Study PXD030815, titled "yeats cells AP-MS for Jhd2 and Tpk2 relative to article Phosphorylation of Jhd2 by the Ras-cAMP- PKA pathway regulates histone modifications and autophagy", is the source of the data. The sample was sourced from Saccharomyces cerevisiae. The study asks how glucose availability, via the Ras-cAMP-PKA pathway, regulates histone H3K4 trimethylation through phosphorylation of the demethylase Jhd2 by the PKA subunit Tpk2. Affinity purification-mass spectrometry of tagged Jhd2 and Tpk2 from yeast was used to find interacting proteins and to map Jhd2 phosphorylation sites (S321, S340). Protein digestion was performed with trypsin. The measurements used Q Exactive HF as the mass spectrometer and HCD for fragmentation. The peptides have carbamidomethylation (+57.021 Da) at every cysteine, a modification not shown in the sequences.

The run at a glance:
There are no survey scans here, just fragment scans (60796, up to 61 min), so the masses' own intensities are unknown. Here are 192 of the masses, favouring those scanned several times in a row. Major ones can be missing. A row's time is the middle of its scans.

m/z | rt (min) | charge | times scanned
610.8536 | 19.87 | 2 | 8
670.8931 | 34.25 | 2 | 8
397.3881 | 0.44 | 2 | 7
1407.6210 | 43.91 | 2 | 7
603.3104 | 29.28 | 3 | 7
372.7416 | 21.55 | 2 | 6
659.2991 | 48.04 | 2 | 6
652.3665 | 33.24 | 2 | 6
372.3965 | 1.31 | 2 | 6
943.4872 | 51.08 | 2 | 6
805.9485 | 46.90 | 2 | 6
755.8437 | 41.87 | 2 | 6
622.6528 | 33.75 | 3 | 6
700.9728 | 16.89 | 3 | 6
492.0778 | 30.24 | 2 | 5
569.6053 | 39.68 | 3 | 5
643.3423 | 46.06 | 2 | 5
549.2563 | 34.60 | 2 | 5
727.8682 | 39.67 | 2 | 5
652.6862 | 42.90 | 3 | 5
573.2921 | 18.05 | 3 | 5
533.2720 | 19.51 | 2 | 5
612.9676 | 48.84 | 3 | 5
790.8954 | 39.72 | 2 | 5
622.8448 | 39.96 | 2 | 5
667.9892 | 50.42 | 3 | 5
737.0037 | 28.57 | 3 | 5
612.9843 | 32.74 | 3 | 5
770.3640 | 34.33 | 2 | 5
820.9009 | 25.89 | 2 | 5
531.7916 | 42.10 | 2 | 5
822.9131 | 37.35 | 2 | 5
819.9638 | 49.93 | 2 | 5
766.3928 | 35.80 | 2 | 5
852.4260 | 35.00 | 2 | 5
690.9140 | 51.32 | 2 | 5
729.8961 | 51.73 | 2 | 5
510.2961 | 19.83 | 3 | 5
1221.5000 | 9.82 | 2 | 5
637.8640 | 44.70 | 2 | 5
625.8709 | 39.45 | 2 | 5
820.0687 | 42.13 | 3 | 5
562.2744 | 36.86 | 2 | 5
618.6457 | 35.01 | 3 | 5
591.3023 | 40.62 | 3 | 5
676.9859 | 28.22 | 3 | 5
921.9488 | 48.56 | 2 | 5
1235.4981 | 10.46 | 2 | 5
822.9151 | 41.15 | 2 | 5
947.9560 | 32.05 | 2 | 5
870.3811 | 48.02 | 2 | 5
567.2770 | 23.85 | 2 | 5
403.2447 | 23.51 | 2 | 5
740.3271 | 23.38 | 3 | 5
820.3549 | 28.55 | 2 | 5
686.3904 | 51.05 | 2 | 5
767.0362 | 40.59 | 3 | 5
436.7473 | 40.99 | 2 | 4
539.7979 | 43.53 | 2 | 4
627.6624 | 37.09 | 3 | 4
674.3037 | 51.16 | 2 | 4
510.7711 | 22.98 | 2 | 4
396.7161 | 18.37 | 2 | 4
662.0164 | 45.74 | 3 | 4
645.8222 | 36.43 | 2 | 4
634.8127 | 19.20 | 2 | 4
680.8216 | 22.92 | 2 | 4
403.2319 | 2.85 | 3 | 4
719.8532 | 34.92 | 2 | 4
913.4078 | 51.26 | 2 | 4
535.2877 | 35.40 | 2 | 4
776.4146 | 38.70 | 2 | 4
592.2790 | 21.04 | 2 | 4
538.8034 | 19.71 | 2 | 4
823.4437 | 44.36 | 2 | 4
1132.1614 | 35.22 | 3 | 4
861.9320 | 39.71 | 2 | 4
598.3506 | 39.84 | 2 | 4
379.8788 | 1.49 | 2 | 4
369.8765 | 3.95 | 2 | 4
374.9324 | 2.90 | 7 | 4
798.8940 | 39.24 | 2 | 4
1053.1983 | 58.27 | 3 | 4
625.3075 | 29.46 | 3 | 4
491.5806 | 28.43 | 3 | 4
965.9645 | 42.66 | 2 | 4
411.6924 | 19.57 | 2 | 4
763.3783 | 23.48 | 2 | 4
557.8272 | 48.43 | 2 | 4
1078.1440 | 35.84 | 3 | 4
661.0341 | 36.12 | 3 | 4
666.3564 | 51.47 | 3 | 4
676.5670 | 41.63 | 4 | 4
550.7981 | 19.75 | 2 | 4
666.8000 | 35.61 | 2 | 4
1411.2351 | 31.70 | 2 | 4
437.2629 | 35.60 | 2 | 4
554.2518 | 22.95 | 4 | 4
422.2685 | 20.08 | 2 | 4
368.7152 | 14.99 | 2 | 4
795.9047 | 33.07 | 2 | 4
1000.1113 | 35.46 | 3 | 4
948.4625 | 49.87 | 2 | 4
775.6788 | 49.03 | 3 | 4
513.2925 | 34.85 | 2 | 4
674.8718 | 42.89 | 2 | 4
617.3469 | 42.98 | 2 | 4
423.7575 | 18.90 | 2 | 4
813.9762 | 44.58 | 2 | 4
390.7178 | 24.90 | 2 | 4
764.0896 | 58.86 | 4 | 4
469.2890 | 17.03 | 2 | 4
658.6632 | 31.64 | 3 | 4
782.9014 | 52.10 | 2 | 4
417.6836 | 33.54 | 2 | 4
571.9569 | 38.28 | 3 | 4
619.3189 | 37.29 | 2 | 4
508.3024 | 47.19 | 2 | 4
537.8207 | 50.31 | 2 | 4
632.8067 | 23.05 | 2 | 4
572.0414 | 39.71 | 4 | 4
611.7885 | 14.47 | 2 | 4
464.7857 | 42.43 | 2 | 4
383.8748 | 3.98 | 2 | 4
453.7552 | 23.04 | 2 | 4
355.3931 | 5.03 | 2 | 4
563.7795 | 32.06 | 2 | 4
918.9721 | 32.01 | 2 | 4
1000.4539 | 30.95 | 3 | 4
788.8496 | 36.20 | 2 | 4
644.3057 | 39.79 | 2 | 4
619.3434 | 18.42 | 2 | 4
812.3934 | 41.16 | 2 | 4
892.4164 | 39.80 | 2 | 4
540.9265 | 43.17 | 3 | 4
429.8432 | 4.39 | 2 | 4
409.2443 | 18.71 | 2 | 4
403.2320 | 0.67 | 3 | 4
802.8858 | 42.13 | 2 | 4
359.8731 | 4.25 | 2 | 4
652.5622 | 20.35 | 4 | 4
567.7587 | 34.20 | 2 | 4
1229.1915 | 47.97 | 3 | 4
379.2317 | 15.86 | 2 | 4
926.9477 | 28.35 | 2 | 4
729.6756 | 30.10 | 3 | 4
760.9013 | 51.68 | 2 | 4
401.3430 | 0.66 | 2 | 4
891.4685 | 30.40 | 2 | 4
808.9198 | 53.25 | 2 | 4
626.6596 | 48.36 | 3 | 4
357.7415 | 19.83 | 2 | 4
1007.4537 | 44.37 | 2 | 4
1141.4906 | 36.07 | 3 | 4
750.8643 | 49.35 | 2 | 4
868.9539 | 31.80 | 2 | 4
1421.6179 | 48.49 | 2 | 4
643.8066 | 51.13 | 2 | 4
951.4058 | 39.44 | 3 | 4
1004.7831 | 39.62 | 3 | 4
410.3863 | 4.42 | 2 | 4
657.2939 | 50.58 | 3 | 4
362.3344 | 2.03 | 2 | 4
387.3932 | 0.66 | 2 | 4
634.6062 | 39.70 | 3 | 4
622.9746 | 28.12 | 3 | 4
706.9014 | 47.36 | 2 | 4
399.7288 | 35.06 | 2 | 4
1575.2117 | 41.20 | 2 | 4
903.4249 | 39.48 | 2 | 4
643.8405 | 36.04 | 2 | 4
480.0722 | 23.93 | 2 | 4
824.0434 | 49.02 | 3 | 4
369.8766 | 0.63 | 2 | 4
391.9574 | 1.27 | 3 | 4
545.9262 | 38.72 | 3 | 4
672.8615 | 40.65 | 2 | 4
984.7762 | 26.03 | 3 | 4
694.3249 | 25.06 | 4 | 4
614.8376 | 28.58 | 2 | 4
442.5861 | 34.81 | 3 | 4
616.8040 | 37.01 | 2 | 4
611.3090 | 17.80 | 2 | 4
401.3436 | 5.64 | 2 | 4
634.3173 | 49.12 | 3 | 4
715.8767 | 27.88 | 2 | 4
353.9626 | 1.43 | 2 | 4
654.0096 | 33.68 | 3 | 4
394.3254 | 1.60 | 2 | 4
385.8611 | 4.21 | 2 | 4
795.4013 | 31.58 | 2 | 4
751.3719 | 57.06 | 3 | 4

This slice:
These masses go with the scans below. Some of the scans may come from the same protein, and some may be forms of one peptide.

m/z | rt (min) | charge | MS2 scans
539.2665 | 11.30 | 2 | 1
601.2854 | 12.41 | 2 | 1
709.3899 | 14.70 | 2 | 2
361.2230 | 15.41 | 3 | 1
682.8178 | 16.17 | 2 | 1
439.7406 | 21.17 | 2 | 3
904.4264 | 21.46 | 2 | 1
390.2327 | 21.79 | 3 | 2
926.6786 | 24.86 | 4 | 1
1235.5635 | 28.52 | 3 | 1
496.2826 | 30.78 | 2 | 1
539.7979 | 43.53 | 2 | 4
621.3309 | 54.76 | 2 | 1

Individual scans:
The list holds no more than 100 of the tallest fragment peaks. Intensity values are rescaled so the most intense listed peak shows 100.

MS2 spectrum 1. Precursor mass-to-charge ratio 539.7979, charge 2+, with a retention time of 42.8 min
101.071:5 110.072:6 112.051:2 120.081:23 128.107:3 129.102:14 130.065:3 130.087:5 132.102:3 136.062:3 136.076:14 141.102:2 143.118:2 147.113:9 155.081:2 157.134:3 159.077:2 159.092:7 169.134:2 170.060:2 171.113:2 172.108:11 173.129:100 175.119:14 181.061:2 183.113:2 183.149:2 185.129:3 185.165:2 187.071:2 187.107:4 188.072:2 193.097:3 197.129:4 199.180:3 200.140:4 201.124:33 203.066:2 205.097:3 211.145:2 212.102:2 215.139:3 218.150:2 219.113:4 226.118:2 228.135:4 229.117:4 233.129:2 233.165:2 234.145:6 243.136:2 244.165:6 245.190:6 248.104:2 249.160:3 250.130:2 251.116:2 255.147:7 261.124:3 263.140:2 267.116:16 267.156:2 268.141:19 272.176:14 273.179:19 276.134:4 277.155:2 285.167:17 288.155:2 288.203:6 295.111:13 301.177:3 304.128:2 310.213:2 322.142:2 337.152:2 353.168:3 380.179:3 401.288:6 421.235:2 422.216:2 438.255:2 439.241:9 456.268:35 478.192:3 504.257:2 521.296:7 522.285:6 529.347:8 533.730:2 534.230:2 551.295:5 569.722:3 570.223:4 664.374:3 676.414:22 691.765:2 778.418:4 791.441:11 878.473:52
Ions assigned: 175.119 y1+ +R | 288.203 y2+ +L | 401.288 y3+ +I | 529.347 y4+ +Q | 676.414 y5+ +F | 791.441 y6+ +D | 878.473 y7+ +S | 201.124 b2+ +SL | 288.155 b3+ +S | 183.113 b2-H2O+ | 173.129 a2+ | 478.192 int(SDFQ) | 101.071 immonium Q | 120.081 immonium F
Best hit: SLSDFQILR, secure

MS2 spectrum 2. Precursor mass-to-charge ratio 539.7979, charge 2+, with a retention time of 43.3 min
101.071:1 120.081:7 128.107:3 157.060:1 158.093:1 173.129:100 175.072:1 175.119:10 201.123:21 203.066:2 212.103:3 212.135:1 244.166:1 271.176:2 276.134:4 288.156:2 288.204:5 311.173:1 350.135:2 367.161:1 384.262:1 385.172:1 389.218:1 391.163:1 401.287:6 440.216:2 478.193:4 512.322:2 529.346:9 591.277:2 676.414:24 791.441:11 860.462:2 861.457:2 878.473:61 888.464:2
The same precursor as scan 1 and at about the same time. Shared peaks include scan 1's b3+, y1+, y2+, y3+, y4+, y5+, y6+ and y7+.
Ions assigned: 175.119 y1+ +R | 288.204 y2+ +L | 401.287 y3+ +I | 529.346 y4+ +Q | 676.414 y5+ +F | 791.441 y6+ +D | 878.473 y7+ +S | 201.123 b2+ +SL | 288.156 b3+ +S | 158.093 y1-NH3+ | 271.176 y2-NH3+ | 384.262 y3-NH3+ | 512.322 y4-NH3+ | 860.462 y7-H2O+ | 385.172 b4-H2O+ | 173.129 a2+ | 175.072 int(SD-CO) | 203.066 int(SD) | 276.134 int(FQ) | 350.135 int(SDF) | 389.218 int(FQI) | 391.163 int(DFQ) | 478.193 int(SDFQ) | 101.071 immonium Q | 120.081 immonium F
Best hit: SLSDFQILR, secure

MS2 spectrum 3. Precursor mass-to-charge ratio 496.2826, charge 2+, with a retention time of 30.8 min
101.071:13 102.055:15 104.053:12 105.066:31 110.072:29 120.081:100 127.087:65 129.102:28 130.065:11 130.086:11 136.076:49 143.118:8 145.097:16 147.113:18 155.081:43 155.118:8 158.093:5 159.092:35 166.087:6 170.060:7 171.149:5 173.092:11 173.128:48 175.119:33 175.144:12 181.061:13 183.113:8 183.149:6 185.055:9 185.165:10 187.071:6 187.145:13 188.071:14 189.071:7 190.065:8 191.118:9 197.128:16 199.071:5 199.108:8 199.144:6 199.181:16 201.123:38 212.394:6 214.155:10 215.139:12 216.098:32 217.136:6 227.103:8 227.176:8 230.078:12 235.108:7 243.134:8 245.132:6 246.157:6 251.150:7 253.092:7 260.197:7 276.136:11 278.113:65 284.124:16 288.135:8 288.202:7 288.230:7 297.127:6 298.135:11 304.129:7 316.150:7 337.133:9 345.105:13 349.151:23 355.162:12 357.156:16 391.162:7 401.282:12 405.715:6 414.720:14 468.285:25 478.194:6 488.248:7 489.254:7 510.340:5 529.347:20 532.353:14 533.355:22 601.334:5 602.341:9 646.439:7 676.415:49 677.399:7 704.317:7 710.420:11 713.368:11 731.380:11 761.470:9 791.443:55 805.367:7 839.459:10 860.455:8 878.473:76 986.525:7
Against scan 1, this peptide measures about 87.03 Da lighter. The peaks in common include scan 1's y1+, y2+, y4+, y5+, y6+ and y7+. Moved by the same mass: that scan's b3+ to 201.123 (b2+ here).
Ions assigned: 175.119 y1+ +R | 288.202 y2+ +L | 529.347 y4+ +QI | 676.415 y5+ +F | 791.443 y6+ +D | 878.473 y7+ +S | 201.123 b2+ +LS | 316.150 b3+ +D | 158.093 y1-NH3+ | 860.455 y7-H2O+ | 183.113 b2-H2O+ | 173.128 a2+ | 391.162 int(DFQ) | 478.194 int(SDFQ) | 101.071 immonium Q | 120.081 immonium F
Best hit: LSDFQILR, secure

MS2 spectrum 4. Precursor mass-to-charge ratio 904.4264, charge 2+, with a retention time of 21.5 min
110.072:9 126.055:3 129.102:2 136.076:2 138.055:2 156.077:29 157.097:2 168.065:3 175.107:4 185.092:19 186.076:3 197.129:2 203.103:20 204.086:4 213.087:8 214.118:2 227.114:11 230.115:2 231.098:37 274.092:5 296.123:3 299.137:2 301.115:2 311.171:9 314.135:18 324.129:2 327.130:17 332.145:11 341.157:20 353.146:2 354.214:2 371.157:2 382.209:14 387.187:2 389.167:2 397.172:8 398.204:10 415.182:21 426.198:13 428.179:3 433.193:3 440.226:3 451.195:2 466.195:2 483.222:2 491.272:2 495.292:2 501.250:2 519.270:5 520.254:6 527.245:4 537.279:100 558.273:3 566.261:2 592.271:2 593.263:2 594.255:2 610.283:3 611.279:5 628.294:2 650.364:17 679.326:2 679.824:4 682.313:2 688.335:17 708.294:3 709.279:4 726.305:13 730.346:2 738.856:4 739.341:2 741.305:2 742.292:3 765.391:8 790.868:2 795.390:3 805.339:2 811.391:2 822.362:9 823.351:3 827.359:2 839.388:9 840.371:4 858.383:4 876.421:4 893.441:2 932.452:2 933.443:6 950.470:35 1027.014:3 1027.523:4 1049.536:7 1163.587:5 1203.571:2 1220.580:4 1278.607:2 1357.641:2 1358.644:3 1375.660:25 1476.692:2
Ions assigned: 156.077 y1+ +H | 227.114 y2+ +A | 341.157 y3+ +N | 440.226 y4+ +V | 537.279 y5+ +P | 650.364 y6+ +I | 765.391 y7+ +D | 893.441 y8+ +Q | 950.470 y9+ +G | 1049.536 y10+ +V | 1163.587 y11+ +N | 1278.607 y12+ +D | 1375.660 y13+ +P | 688.335 y13++ | 738.856 y14++ +T | 231.098 b2+ +TE | 332.145 b3+ +T | 433.193 b4+ +T | 858.383 b8+ | 324.129 y3-NH3+ | 520.254 y5-NH3+ | 876.421 y8-NH3+ | 932.452 y9-H2O+ | 933.443 y9-NH3+ | 1357.641 y13-H2O+ | 1358.644 y13-NH3+ | 679.326 y13-H2O++ | 679.824 y13-NH3++ | 730.346 y14-NH3++ | 213.087 b2-H2O+ | 314.135 b3-H2O+ | 415.182 b4-H2O+ | 741.305 b7-H2O+ | 742.292 b7-NH3+ | 840.371 b8-H2O+ | 203.103 a2+ | 129.102 int(VG-CO) | 157.097 int(VG) | 197.129 int(PV) | 214.118 int(NV) | 301.115 int(GQD) | 311.171 int(PVN) | 327.130 int(PDN) | 382.209 int(PVNA) | 426.198 int(PDNV) | 428.179 int(TPDN) | 483.222 int(PDNVG) | 611.279 int(PDNVGQ) | 110.072 immonium H
Best hit: TETTPDNVGQDIPVNAH, secure

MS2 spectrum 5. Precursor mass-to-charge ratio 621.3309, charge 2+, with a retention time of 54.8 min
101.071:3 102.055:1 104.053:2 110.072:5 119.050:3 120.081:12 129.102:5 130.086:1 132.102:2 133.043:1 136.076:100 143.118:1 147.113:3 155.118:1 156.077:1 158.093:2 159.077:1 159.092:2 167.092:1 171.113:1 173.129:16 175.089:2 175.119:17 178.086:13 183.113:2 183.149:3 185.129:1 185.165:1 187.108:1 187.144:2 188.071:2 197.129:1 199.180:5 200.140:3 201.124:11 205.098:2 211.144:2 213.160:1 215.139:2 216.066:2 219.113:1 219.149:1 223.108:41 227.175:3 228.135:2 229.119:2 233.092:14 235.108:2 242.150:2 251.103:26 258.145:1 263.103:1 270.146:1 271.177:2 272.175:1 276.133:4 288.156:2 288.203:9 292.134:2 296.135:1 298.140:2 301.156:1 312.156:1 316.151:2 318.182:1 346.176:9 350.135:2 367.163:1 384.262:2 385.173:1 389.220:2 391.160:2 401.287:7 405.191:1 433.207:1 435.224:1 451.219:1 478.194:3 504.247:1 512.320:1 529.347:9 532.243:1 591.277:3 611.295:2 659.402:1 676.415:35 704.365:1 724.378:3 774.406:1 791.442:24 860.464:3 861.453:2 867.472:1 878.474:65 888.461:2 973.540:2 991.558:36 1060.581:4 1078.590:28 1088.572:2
Compared with scan 1, the neutral mass is about 163.07 Da heavier. Shared peaks include scan 1's y1+, y2+, y3+, y4+, y5+, y6+ and y7+. Shifted by that mass: that scan's b3+ to 451.219 (b4+ here).
Ions assigned: 175.119 y1+ +R | 288.203 y2+ +L | 401.287 y3+ +I | 529.347 y4+ +Q | 676.415 y5+ +F | 791.442 y6+ +D | 878.474 y7+ +S | 991.558 y8+ +L | 1078.590 y9+ +S | 251.103 b2+ +YS | 451.219 b4+ +LS | 158.093 y1-NH3+ | 271.177 y2-NH3+ | 384.262 y3-NH3+ | 512.320 y4-NH3+ | 860.464 y7-H2O+ | 861.453 y7-NH3+ | 973.540 y8-H2O+ | 1060.581 y9-H2O+ | 233.092 b2-H2O+ | 346.176 b3-H2O+ | 433.207 b4-H2O+ | 223.108 a2+ | 173.129 int(SL-CO) | 183.113 int(SL-H2O) | 199.180 int(IL-CO) | 201.124 int(SL) | 227.175 int(IL) | 235.108 int(DF-CO) | 242.150 int(QI) | 263.103 int(DF) | 270.146 int(SLS-H2O) | 276.133 int(FQ) | 288.156 int(SLS) | 298.140 int(LSD-H2O) | 316.151 int(LSD) | 350.135 int(SDF) | 389.220 int(FQI) | 391.160 int(DFQ) | 478.194 int(SDFQ) | 504.247 int(DFQI) | 101.071 immonium Q | 120.081 immonium F | 136.076 immonium Y
Best hit: YSLSDFQILR, secure

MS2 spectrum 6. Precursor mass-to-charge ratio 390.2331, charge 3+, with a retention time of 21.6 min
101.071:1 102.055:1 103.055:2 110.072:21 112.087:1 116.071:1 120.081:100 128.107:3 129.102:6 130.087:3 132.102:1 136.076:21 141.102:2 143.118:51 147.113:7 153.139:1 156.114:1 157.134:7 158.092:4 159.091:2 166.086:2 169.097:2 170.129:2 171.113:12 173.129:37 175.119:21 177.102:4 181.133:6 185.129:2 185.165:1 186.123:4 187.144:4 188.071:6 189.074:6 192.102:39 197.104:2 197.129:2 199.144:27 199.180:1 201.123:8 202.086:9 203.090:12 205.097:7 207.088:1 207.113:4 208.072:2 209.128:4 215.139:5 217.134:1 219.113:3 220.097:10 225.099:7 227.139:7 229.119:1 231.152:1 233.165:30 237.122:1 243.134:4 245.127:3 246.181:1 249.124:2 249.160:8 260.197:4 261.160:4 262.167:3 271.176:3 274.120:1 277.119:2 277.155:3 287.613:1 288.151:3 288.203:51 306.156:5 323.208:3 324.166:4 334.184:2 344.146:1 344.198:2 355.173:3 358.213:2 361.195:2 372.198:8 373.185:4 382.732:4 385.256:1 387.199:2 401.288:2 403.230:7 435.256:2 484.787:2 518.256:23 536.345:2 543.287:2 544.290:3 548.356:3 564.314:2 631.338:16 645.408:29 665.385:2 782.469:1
Ions assigned: 175.119 y1+ +R | 288.203 y2+ +I | 401.288 y3+ +I | 548.356 y4+ +F | 645.408 y5+ +P | 323.208 y5++ | 782.469 y6+ +H | 435.256 y7++ +S | 484.787 y8++ +V | 201.123 b2+ +SI | 158.092 y1-NH3+ | 271.176 y2-NH3+ | 173.129 a2+ | 306.156 int(VSH-H2O) | 324.166 int(VSH) | 358.213 int(PFI) | 110.072 immonium H | 112.087 immonium R-NH3 | 120.081 immonium F
Best hit: SIVSHPFIIR, secure

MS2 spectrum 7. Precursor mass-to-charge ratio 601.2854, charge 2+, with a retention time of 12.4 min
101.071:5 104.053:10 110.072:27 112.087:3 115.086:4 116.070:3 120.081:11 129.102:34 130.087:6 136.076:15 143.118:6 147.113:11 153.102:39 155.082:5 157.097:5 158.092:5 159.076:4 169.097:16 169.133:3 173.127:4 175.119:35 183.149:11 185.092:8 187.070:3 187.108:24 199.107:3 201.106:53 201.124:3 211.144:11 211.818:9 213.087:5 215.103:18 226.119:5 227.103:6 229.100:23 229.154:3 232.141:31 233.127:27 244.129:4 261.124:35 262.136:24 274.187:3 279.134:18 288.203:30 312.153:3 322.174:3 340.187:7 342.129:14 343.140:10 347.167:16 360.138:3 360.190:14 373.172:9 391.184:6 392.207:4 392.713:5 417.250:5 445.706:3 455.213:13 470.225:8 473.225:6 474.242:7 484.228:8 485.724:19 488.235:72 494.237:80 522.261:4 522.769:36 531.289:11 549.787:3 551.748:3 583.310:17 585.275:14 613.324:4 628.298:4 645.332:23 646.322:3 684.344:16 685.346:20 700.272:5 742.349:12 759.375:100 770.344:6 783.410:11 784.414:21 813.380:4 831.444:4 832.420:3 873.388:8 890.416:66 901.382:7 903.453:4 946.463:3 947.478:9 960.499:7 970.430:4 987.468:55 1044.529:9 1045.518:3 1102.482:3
Ions assigned: 175.119 y1+ +R | 288.203 y2+ +I | 417.250 y3+ +E | 531.289 y4+ +N | 645.332 y5+ +N | 759.375 y6+ +N | 890.416 y7+ +M | 445.706 y7++ | 987.468 y8+ +P | 494.237 y8++ | 551.748 y9++ +D | 215.103 b2+ +VD | 312.153 b3+ +P | 158.092 y1-NH3+ | 742.349 y6-NH3+ | 873.388 y7-NH3+ | 485.724 y8-NH3++ | 187.108 a2+ | 700.272 int(PMNNNE) | 104.053 immonium M | 112.087 immonium R-NH3
Best hit: VDPMNNNEIR, secure

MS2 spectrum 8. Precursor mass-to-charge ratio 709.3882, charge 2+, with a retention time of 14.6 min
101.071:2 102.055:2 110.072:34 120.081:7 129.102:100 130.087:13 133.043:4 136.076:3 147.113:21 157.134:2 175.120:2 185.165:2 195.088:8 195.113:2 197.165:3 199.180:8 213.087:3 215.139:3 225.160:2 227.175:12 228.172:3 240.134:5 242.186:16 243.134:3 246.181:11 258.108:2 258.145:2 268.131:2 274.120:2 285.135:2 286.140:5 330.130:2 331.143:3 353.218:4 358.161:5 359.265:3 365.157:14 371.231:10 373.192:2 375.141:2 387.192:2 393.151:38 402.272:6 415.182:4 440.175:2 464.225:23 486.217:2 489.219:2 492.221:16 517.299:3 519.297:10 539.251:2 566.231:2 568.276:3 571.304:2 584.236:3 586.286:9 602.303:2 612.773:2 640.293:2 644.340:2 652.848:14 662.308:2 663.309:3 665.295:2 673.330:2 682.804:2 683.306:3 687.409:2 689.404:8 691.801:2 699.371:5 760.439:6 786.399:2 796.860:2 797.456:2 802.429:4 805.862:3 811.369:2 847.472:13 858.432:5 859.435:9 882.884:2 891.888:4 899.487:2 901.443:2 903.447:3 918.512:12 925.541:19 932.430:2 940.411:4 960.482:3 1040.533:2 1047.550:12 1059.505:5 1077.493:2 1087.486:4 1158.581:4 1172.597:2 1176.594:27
Ions assigned: 147.113 y1+ +K | 246.181 y2+ +V | 359.265 y3+ +L | 519.297 y4+ +C | 689.404 y6+ +GI | 760.439 y7+ +A | 847.472 y8+ +S | 918.512 y9+ +A | 1047.550 y10+ +E | 1176.594 y11+ +E | 652.848 y12++ +K | 242.186 b2+ +LK | 371.231 b3+ +E | 571.304 b5+ +EA | 786.399 b8+ +SAG | 899.487 b9+ +I | 1059.505 b10+ +C | 1172.597 b11+ +L | 129.102 y1-H2O+ | 130.087 y1-NH3+ | 228.172 y2-H2O+ | 1158.581 y11-H2O+ | 644.340 y12-NH3++ | 225.160 b2-NH3+ | 353.218 b3-H2O+ | 330.130 int(EEA) | 331.143 int(GIC) | 373.192 int(CLV) | 102.055 immonium E | 133.043 immonium C(cam)
Best hit: LKEEASAGICLVK, secure

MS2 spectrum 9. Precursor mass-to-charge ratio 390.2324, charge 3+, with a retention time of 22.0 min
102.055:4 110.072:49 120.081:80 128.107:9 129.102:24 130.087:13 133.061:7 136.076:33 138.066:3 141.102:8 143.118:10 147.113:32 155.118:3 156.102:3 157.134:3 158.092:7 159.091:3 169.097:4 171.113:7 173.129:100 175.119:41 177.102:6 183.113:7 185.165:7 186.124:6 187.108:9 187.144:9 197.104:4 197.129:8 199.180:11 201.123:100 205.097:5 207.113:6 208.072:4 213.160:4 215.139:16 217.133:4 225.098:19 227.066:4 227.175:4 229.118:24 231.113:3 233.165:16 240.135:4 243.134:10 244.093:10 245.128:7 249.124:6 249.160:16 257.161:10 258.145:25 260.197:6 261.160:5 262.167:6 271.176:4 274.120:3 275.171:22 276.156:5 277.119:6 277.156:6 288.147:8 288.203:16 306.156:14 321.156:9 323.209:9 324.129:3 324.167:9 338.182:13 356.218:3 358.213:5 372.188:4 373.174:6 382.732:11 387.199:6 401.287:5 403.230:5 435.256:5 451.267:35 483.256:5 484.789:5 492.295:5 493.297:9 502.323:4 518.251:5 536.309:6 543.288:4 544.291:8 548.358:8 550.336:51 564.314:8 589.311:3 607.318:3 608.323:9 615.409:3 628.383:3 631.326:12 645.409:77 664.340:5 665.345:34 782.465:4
Same precursor as scan 6 and at about the same time. Shared peaks include that scan's y2+, y3+, y4+, y5+, y5++, y6+, y7++ and y8++.
Ions assigned: 175.119 y1+ +R | 288.203 y2+ +I | 401.287 y3+ +I | 548.358 y4+ +F | 645.409 y5+ +P | 323.209 y5++ | 782.465 y6+ +H | 435.256 y7++ +S | 484.789 y8++ +V | 201.123 b2+ +SI | 158.092 y1-NH3+ | 271.176 y2-NH3+ | 628.383 y5-NH3+ | 183.113 b2-H2O+ | 173.129 a2+ | 306.156 int(VSH-H2O) | 324.167 int(VSH) | 358.213 int(PFI) | 110.072 immonium H | 120.081 immonium F
Best hit: SIVSHPFIIR, secure

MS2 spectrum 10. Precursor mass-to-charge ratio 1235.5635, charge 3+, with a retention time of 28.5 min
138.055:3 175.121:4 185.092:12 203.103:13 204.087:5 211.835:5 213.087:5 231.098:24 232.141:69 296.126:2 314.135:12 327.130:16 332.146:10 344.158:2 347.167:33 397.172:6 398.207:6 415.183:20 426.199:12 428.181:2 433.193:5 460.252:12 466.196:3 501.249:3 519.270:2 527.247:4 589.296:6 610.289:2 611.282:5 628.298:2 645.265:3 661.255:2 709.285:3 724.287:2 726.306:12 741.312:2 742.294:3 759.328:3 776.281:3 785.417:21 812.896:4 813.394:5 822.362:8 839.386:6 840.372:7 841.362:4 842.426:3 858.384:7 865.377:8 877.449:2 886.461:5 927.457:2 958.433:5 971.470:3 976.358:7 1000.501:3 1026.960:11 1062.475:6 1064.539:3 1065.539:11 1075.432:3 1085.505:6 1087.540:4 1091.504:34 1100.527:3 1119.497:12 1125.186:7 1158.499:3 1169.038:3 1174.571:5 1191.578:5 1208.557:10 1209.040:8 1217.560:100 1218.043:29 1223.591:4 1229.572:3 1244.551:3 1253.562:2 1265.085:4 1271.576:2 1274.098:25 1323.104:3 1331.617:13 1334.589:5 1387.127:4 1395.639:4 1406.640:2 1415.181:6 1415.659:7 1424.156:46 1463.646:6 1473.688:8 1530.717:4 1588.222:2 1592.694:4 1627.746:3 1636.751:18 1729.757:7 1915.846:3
Against scan 4, this peptide measures about 1896.83 Da heavier. Shared peaks include scan 4's b2+, b3+, b4+ and b8+. Moved by the same mass, divided by the ion's charge: that scan's y13++ to 1636.751 (y30++ here).
Ions assigned: 175.121 y1+ +R | 232.141 y2+ +G | 347.167 y3+ +N(deam) | 460.252 y4+ +I | 589.296 y5+ +E | 785.417 y7+ +PV | 886.461 y8+ +T | 1000.501 y9+ +N | 1087.540 y10+ +S | 1174.571 y11+ +S | 1334.589 y12+ +C | 1463.646 y13+ +E | 1592.694 y14+ +E | 1729.757 y15+ +H | 865.377 y15++ | 1915.846 y17+ +SV | 958.433 y17++ | 1026.960 y18++ +H | 1062.475 y19++ +A | 1119.497 y20++ +N | 1169.038 y21++ +V | 1217.560 y22++ +P | 1274.098 y23++ +I | 1331.617 y24++ +D | 1395.639 y25++ +Q | 1424.156 y26++ +G | 1473.688 y27++ +V | 1530.717 y28++ +N | 1588.222 y29++ +D | 1636.751 y30++ +P | 1125.186 y31+++ +T | 231.098 b2+ +TE | 332.146 b3+ +T | 433.193 b4+ +T | 858.384 b8+ | 1158.499 b11+ +GQD | 1271.576 b12+ +I | 1208.557 y22-H2O++ | 1209.040 y22-NH3++ | 1265.085 y23-H2O++ | 1323.104 y24-NH3++ | 1387.127 y25-NH3++ | 1627.746 y30-H2O++ | 213.087 b2-H2O+ | 314.135 b3-H2O+ | 415.183 b4-H2O+ | 741.312 b7-H2O+ | 742.294 b7-NH3+ | 840.372 b8-H2O+ | 841.362 b8-NH3+ | 1253.562 b12-H2O+ | 203.103 a2+ | 1229.572 precursor-H2O+++ | 327.130 int(PDN) | 426.199 int(PDNV) | 428.181 int(TPDN) | 519.270 int(PVNAH) | 611.282 int(PDNVGQ)
Best hit: TETTPDNVGQDIPVNAHSVHEECSSNTPVEIN(deam)GR, secure

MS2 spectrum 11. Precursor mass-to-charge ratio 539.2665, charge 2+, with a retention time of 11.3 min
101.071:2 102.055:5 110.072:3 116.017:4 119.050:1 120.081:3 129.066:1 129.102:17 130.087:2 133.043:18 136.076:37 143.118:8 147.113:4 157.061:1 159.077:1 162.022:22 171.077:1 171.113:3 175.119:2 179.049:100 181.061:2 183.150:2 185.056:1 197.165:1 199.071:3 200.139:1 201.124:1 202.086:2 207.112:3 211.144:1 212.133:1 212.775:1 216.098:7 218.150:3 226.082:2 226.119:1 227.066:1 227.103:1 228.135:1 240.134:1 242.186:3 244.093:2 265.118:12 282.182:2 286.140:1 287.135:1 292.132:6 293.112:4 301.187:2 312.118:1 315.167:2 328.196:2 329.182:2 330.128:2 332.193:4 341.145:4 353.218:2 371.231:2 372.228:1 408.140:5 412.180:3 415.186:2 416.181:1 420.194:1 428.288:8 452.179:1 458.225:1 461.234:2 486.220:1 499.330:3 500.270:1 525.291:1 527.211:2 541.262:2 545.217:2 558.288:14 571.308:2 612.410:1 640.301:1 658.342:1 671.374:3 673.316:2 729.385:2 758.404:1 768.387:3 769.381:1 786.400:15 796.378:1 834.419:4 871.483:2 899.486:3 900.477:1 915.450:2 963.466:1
Relative to scan 8, this peptide measures about 340.24 Da lighter. Shared peaks include scan 8's b2+, b3+, b5+, b8+ and b9+. Shifted by that mass: scan 8's y4+ to 179.049 (y1+ here), y7+ to 420.194 (y4+ here).
Ions assigned: 179.049 y1+ +C | 292.132 y2+ +I | 420.194 y4+ +AG | 242.186 b2+ +LK | 371.231 b3+ +E | 500.270 b4+ +E | 571.308 b5+ +A | 658.342 b6+ +S | 729.385 b7+ +A | 786.400 b8+ +G | 899.486 b9+ +I | 353.218 b3-H2O+ | 768.387 b8-H2O+ | 769.381 b8-NH3+ | 758.404 a8+ | 216.098 int(SAG) | 287.135 int(ASAG) | 312.118 int(EEA-H2O) | 329.182 int(SAGI) | 330.128 int(EEA) | 458.225 int(KEEA) | 102.055 immonium E | 133.043 immonium C(cam)
Best hit: LKEEASAGIC, secure

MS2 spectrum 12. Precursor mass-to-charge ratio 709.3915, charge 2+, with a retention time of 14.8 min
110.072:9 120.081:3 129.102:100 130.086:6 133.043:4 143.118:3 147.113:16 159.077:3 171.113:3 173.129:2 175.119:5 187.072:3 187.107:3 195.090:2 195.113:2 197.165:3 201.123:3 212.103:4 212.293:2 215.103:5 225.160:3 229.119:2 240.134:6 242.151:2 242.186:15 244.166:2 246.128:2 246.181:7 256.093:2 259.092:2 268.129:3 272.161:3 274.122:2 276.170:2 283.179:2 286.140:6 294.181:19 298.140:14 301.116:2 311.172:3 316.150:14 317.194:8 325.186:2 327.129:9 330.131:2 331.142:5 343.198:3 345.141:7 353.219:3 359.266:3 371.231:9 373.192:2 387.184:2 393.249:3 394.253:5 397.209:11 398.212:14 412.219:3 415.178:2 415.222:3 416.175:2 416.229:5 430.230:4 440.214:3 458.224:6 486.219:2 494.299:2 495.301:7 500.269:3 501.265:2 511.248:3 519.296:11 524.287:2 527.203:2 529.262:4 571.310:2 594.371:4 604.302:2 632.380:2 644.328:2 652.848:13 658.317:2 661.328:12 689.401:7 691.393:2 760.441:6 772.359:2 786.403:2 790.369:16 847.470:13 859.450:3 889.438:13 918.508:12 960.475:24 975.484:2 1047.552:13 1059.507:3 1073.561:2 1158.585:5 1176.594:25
The same precursor as scan 8 and at about the same time. Recurring here: scan 8's y4+, y6+, y7+, y8+, y9+, y10+, y11+ and y12++.
Ions assigned: 147.113 y1+ +K | 246.181 y2+ +V | 359.266 y3+ +L | 519.296 y4+ +C | 632.380 y5+ +I | 689.401 y6+ +G | 760.441 y7+ +A | 847.470 y8+ +S | 918.508 y9+ +A | 1047.552 y10+ +E | 1176.594 y11+ +E | 652.848 y12++ +K | 242.186 b2+ +LK | 371.231 b3+ +E | 500.269 b4+ +E | 571.310 b5+ +A | 786.403 b8+ +SAG | 1059.507 b10+ +IC | 129.102 y1-H2O+ | 130.086 y1-NH3+ | 1158.585 y11-H2O+ | 225.160 b2-NH3+ | 353.219 b3-H2O+ | 242.151 int(AGI) | 330.131 int(EEA) | 331.142 int(GIC) | 373.192 int(CLV) | 387.184 int(KEE) | 458.224 int(KEEA) | 133.043 immonium C(cam)
Best hit: LKEEASAGICLVK, secure

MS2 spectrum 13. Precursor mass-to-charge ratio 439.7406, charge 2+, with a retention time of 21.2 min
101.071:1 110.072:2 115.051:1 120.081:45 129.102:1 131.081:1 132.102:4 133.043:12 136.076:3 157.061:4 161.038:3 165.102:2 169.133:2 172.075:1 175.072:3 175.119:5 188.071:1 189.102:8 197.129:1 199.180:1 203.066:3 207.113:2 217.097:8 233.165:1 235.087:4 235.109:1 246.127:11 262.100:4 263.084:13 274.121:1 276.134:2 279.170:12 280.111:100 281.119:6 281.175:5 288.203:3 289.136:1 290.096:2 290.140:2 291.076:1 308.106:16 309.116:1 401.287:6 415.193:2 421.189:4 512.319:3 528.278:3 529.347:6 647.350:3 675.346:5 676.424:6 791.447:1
Compared with scan 3, the neutral mass is about 113.08 Da lighter. Recurring here: that scan's y1+, y2+, y4+ and y6+. Moved by the same mass: that scan's b3+ to 203.066 (b2+ here).
Ions assigned: 175.119 y1+ +R | 288.203 y2+ +L | 401.287 y3+ +I | 529.347 y4+ +Q | 791.447 y6+ +DF | 203.066 b2+ +SD | 512.319 y4-NH3+ | 175.072 a2+ | 101.071 immonium Q | 120.081 immonium F
Best hit: SDFQILR, probable

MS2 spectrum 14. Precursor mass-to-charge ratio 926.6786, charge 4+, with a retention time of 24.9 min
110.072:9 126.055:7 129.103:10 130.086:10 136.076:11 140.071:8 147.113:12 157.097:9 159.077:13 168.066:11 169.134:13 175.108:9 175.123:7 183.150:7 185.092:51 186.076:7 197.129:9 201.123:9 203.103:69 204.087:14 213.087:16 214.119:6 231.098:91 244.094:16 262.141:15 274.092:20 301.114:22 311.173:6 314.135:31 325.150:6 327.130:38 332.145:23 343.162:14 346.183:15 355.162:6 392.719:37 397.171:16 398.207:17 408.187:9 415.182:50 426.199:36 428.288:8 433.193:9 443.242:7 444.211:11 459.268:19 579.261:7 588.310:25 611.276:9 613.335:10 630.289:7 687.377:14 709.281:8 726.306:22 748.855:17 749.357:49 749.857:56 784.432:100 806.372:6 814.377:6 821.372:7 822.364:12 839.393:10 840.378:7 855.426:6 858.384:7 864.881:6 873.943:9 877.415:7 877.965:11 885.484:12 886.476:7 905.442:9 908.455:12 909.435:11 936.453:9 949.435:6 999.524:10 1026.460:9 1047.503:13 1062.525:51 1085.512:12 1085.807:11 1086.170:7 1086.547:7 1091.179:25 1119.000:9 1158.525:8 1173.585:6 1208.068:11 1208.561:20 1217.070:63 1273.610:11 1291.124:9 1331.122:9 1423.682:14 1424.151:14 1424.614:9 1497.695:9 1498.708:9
Relative to scan 10, this peptide measures about 0.98 Da lighter. Recurring here: that scan's b2+, b3+, b4+ and b8+. Shifted by that mass: that scan's y3+ to 346.183, y4+ to 459.268, y5+ to 588.310, y7+ to 784.432, y8+ to 885.484.
Ions assigned: 346.183 y3+ +NGR | 459.268 y4+ +I | 588.310 y5+ +E | 687.377 y6+ +V | 784.432 y7+ +P | 392.719 y7++ | 885.484 y8+ +T | 443.242 y8++ | 999.524 y9+ +N | 1086.547 y10+ +S | 1173.585 y11+ +S | 864.881 y15++ | 1026.460 y18++ +HSV | 1119.000 y20++ +NA | 1217.070 y22++ +PV | 1273.610 y23++ +I | 1331.122 y24++ +D | 949.435 y26+++ +GQ | 1091.179 y30+++ | 1158.525 y32+++ +TT | 231.098 b2+ +TE | 332.145 b3+ +T | 433.193 b4+ +T | 858.384 b8+ | 1208.068 y22-H2O++ | 1208.561 y22-NH3++ | 213.087 b2-H2O+ | 314.135 b3-H2O+ | 415.182 b4-H2O+ | 840.378 b8-H2O+ | 203.103 a2+ | 129.103 int(VG-CO) | 157.097 int(VG) | 169.134 int(PV-CO) | 197.129 int(PV) | 214.119 int(NV) | 244.094 int(QD) | 301.114 int(GQD) | 311.173 int(PVN) | 327.130 int(PDN) | 426.199 int(PDNV) | 611.276 int(PDNVGQ) | 110.072 immonium H
Best hit: TETTPDNVGQDIPVNAHSVHEECSSNTPVEINGR, secure

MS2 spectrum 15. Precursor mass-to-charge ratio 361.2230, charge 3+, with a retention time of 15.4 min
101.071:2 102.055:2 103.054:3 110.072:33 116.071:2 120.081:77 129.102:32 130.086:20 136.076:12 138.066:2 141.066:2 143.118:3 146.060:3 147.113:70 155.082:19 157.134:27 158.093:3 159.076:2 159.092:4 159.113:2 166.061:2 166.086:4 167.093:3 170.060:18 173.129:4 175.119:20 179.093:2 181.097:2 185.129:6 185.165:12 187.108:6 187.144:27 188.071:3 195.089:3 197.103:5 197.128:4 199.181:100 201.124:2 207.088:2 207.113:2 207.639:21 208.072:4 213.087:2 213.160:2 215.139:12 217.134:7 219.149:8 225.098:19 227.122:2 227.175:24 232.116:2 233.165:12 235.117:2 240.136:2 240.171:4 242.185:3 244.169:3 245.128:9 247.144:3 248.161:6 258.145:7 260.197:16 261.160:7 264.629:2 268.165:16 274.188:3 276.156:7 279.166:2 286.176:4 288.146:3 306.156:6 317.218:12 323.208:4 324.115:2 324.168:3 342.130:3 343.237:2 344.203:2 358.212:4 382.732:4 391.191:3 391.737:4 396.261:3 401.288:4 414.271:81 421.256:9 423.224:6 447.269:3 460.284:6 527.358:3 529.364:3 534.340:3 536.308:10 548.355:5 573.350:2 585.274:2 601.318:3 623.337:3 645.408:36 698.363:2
Against scan 9, this peptide measures about 87.03 Da lighter. Shared peaks include that scan's y1+, y3+, y4+, y5+ and y5++. Shifted by that mass, divided by the ion's charge: scan 9's y7++ to 391.737 (y6++ here).
Ions assigned: 175.119 y1+ +R | 401.288 y3+ +II | 548.355 y4+ +F | 645.408 y5+ +P | 323.208 y5++ | 391.737 y6++ +H | 213.160 b2+ +IV | 158.093 y1-NH3+ | 185.165 a2+ | 306.156 int(VSH-H2O) | 324.168 int(VSH) | 358.212 int(PFI) | 110.072 immonium H | 120.081 immonium F
Best hit: IVSHPFIIR, favoured

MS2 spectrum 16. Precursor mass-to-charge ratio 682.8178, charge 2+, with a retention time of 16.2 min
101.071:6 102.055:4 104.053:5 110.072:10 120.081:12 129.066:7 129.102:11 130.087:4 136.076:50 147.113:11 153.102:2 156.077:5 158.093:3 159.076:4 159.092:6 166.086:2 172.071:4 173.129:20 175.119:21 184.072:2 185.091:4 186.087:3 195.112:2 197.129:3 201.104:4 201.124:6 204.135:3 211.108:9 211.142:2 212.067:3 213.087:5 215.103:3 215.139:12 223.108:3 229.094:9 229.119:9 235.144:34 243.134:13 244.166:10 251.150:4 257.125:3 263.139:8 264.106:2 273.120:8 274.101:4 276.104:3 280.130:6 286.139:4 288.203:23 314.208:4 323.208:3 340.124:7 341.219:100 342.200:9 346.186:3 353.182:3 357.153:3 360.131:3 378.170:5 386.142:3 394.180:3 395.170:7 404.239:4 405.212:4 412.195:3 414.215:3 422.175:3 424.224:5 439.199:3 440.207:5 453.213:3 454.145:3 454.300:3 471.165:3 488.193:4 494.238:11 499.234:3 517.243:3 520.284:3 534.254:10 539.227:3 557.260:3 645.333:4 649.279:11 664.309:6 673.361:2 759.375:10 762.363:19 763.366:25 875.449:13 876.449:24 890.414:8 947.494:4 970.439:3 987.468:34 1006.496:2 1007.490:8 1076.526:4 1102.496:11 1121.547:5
Relative to scan 7, the neutral mass is about 163.06 Da heavier. Recurring here: scan 7's y1+, y2+, y5+, y6+, y7+, y8+ and y8++. Moved by the same mass: scan 7's b2+ to 378.170 (b3+ here).
Ions assigned: 175.119 y1+ +R | 288.203 y2+ +I | 645.333 y5+ +NNE | 759.375 y6+ +N | 890.414 y7+ +M | 987.468 y8+ +P | 494.238 y8++ | 1102.496 y9+ +D | 263.139 b2+ +YV | 378.170 b3+ +D | 158.093 y1-NH3+ | 970.439 y8-NH3+ | 235.144 a2+ | 360.131 int(MNN) | 102.055 immonium E | 104.053 immonium M | 136.076 immonium Y
Best hit: YVDPMNNNEIR, secure

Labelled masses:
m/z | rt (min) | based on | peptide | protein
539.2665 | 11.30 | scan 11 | LKEEASAGIC | TPK3
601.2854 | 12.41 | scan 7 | VDPMNNNEIR | TPK3
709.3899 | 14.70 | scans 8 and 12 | LKEEASAGICLVK | TPK3
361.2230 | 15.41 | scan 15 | IVSHPFIIR (uncertain) | TPK3, if the peptide is right
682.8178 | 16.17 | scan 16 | YVDPMNNNEIR | TPK3
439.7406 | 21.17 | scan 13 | SDFQILR | TPK3
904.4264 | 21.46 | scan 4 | TETTPDNVGQDIPVNAH | TPK3
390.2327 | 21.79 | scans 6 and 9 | SIVSHPFIIR | TPK3
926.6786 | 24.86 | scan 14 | TETTPDNVGQDIPVNAHSVHEECSSNTPVEINGR | TPK3
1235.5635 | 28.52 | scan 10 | TETTPDNVGQDIPVNAHSVHEECSSNTPVEIN(deam)GR | TPK3
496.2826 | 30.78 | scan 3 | LSDFQILR | TPK3
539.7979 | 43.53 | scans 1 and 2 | SLSDFQILR | TPK3
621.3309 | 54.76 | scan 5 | YSLSDFQILR | TPK3

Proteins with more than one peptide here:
- Scans 1, 2, 3, 4, 5, 6, 7, 8, 9, 10, 11, 12, 13, 14 and 16: 11 peptides of cAMP-dependent protein kinase type 3 (TPK3, P05986). These scans cover residues 2-12, 20-53, 58-70, 83-92 and 141-150 of its 398 residues. Scan 15 may belong here too.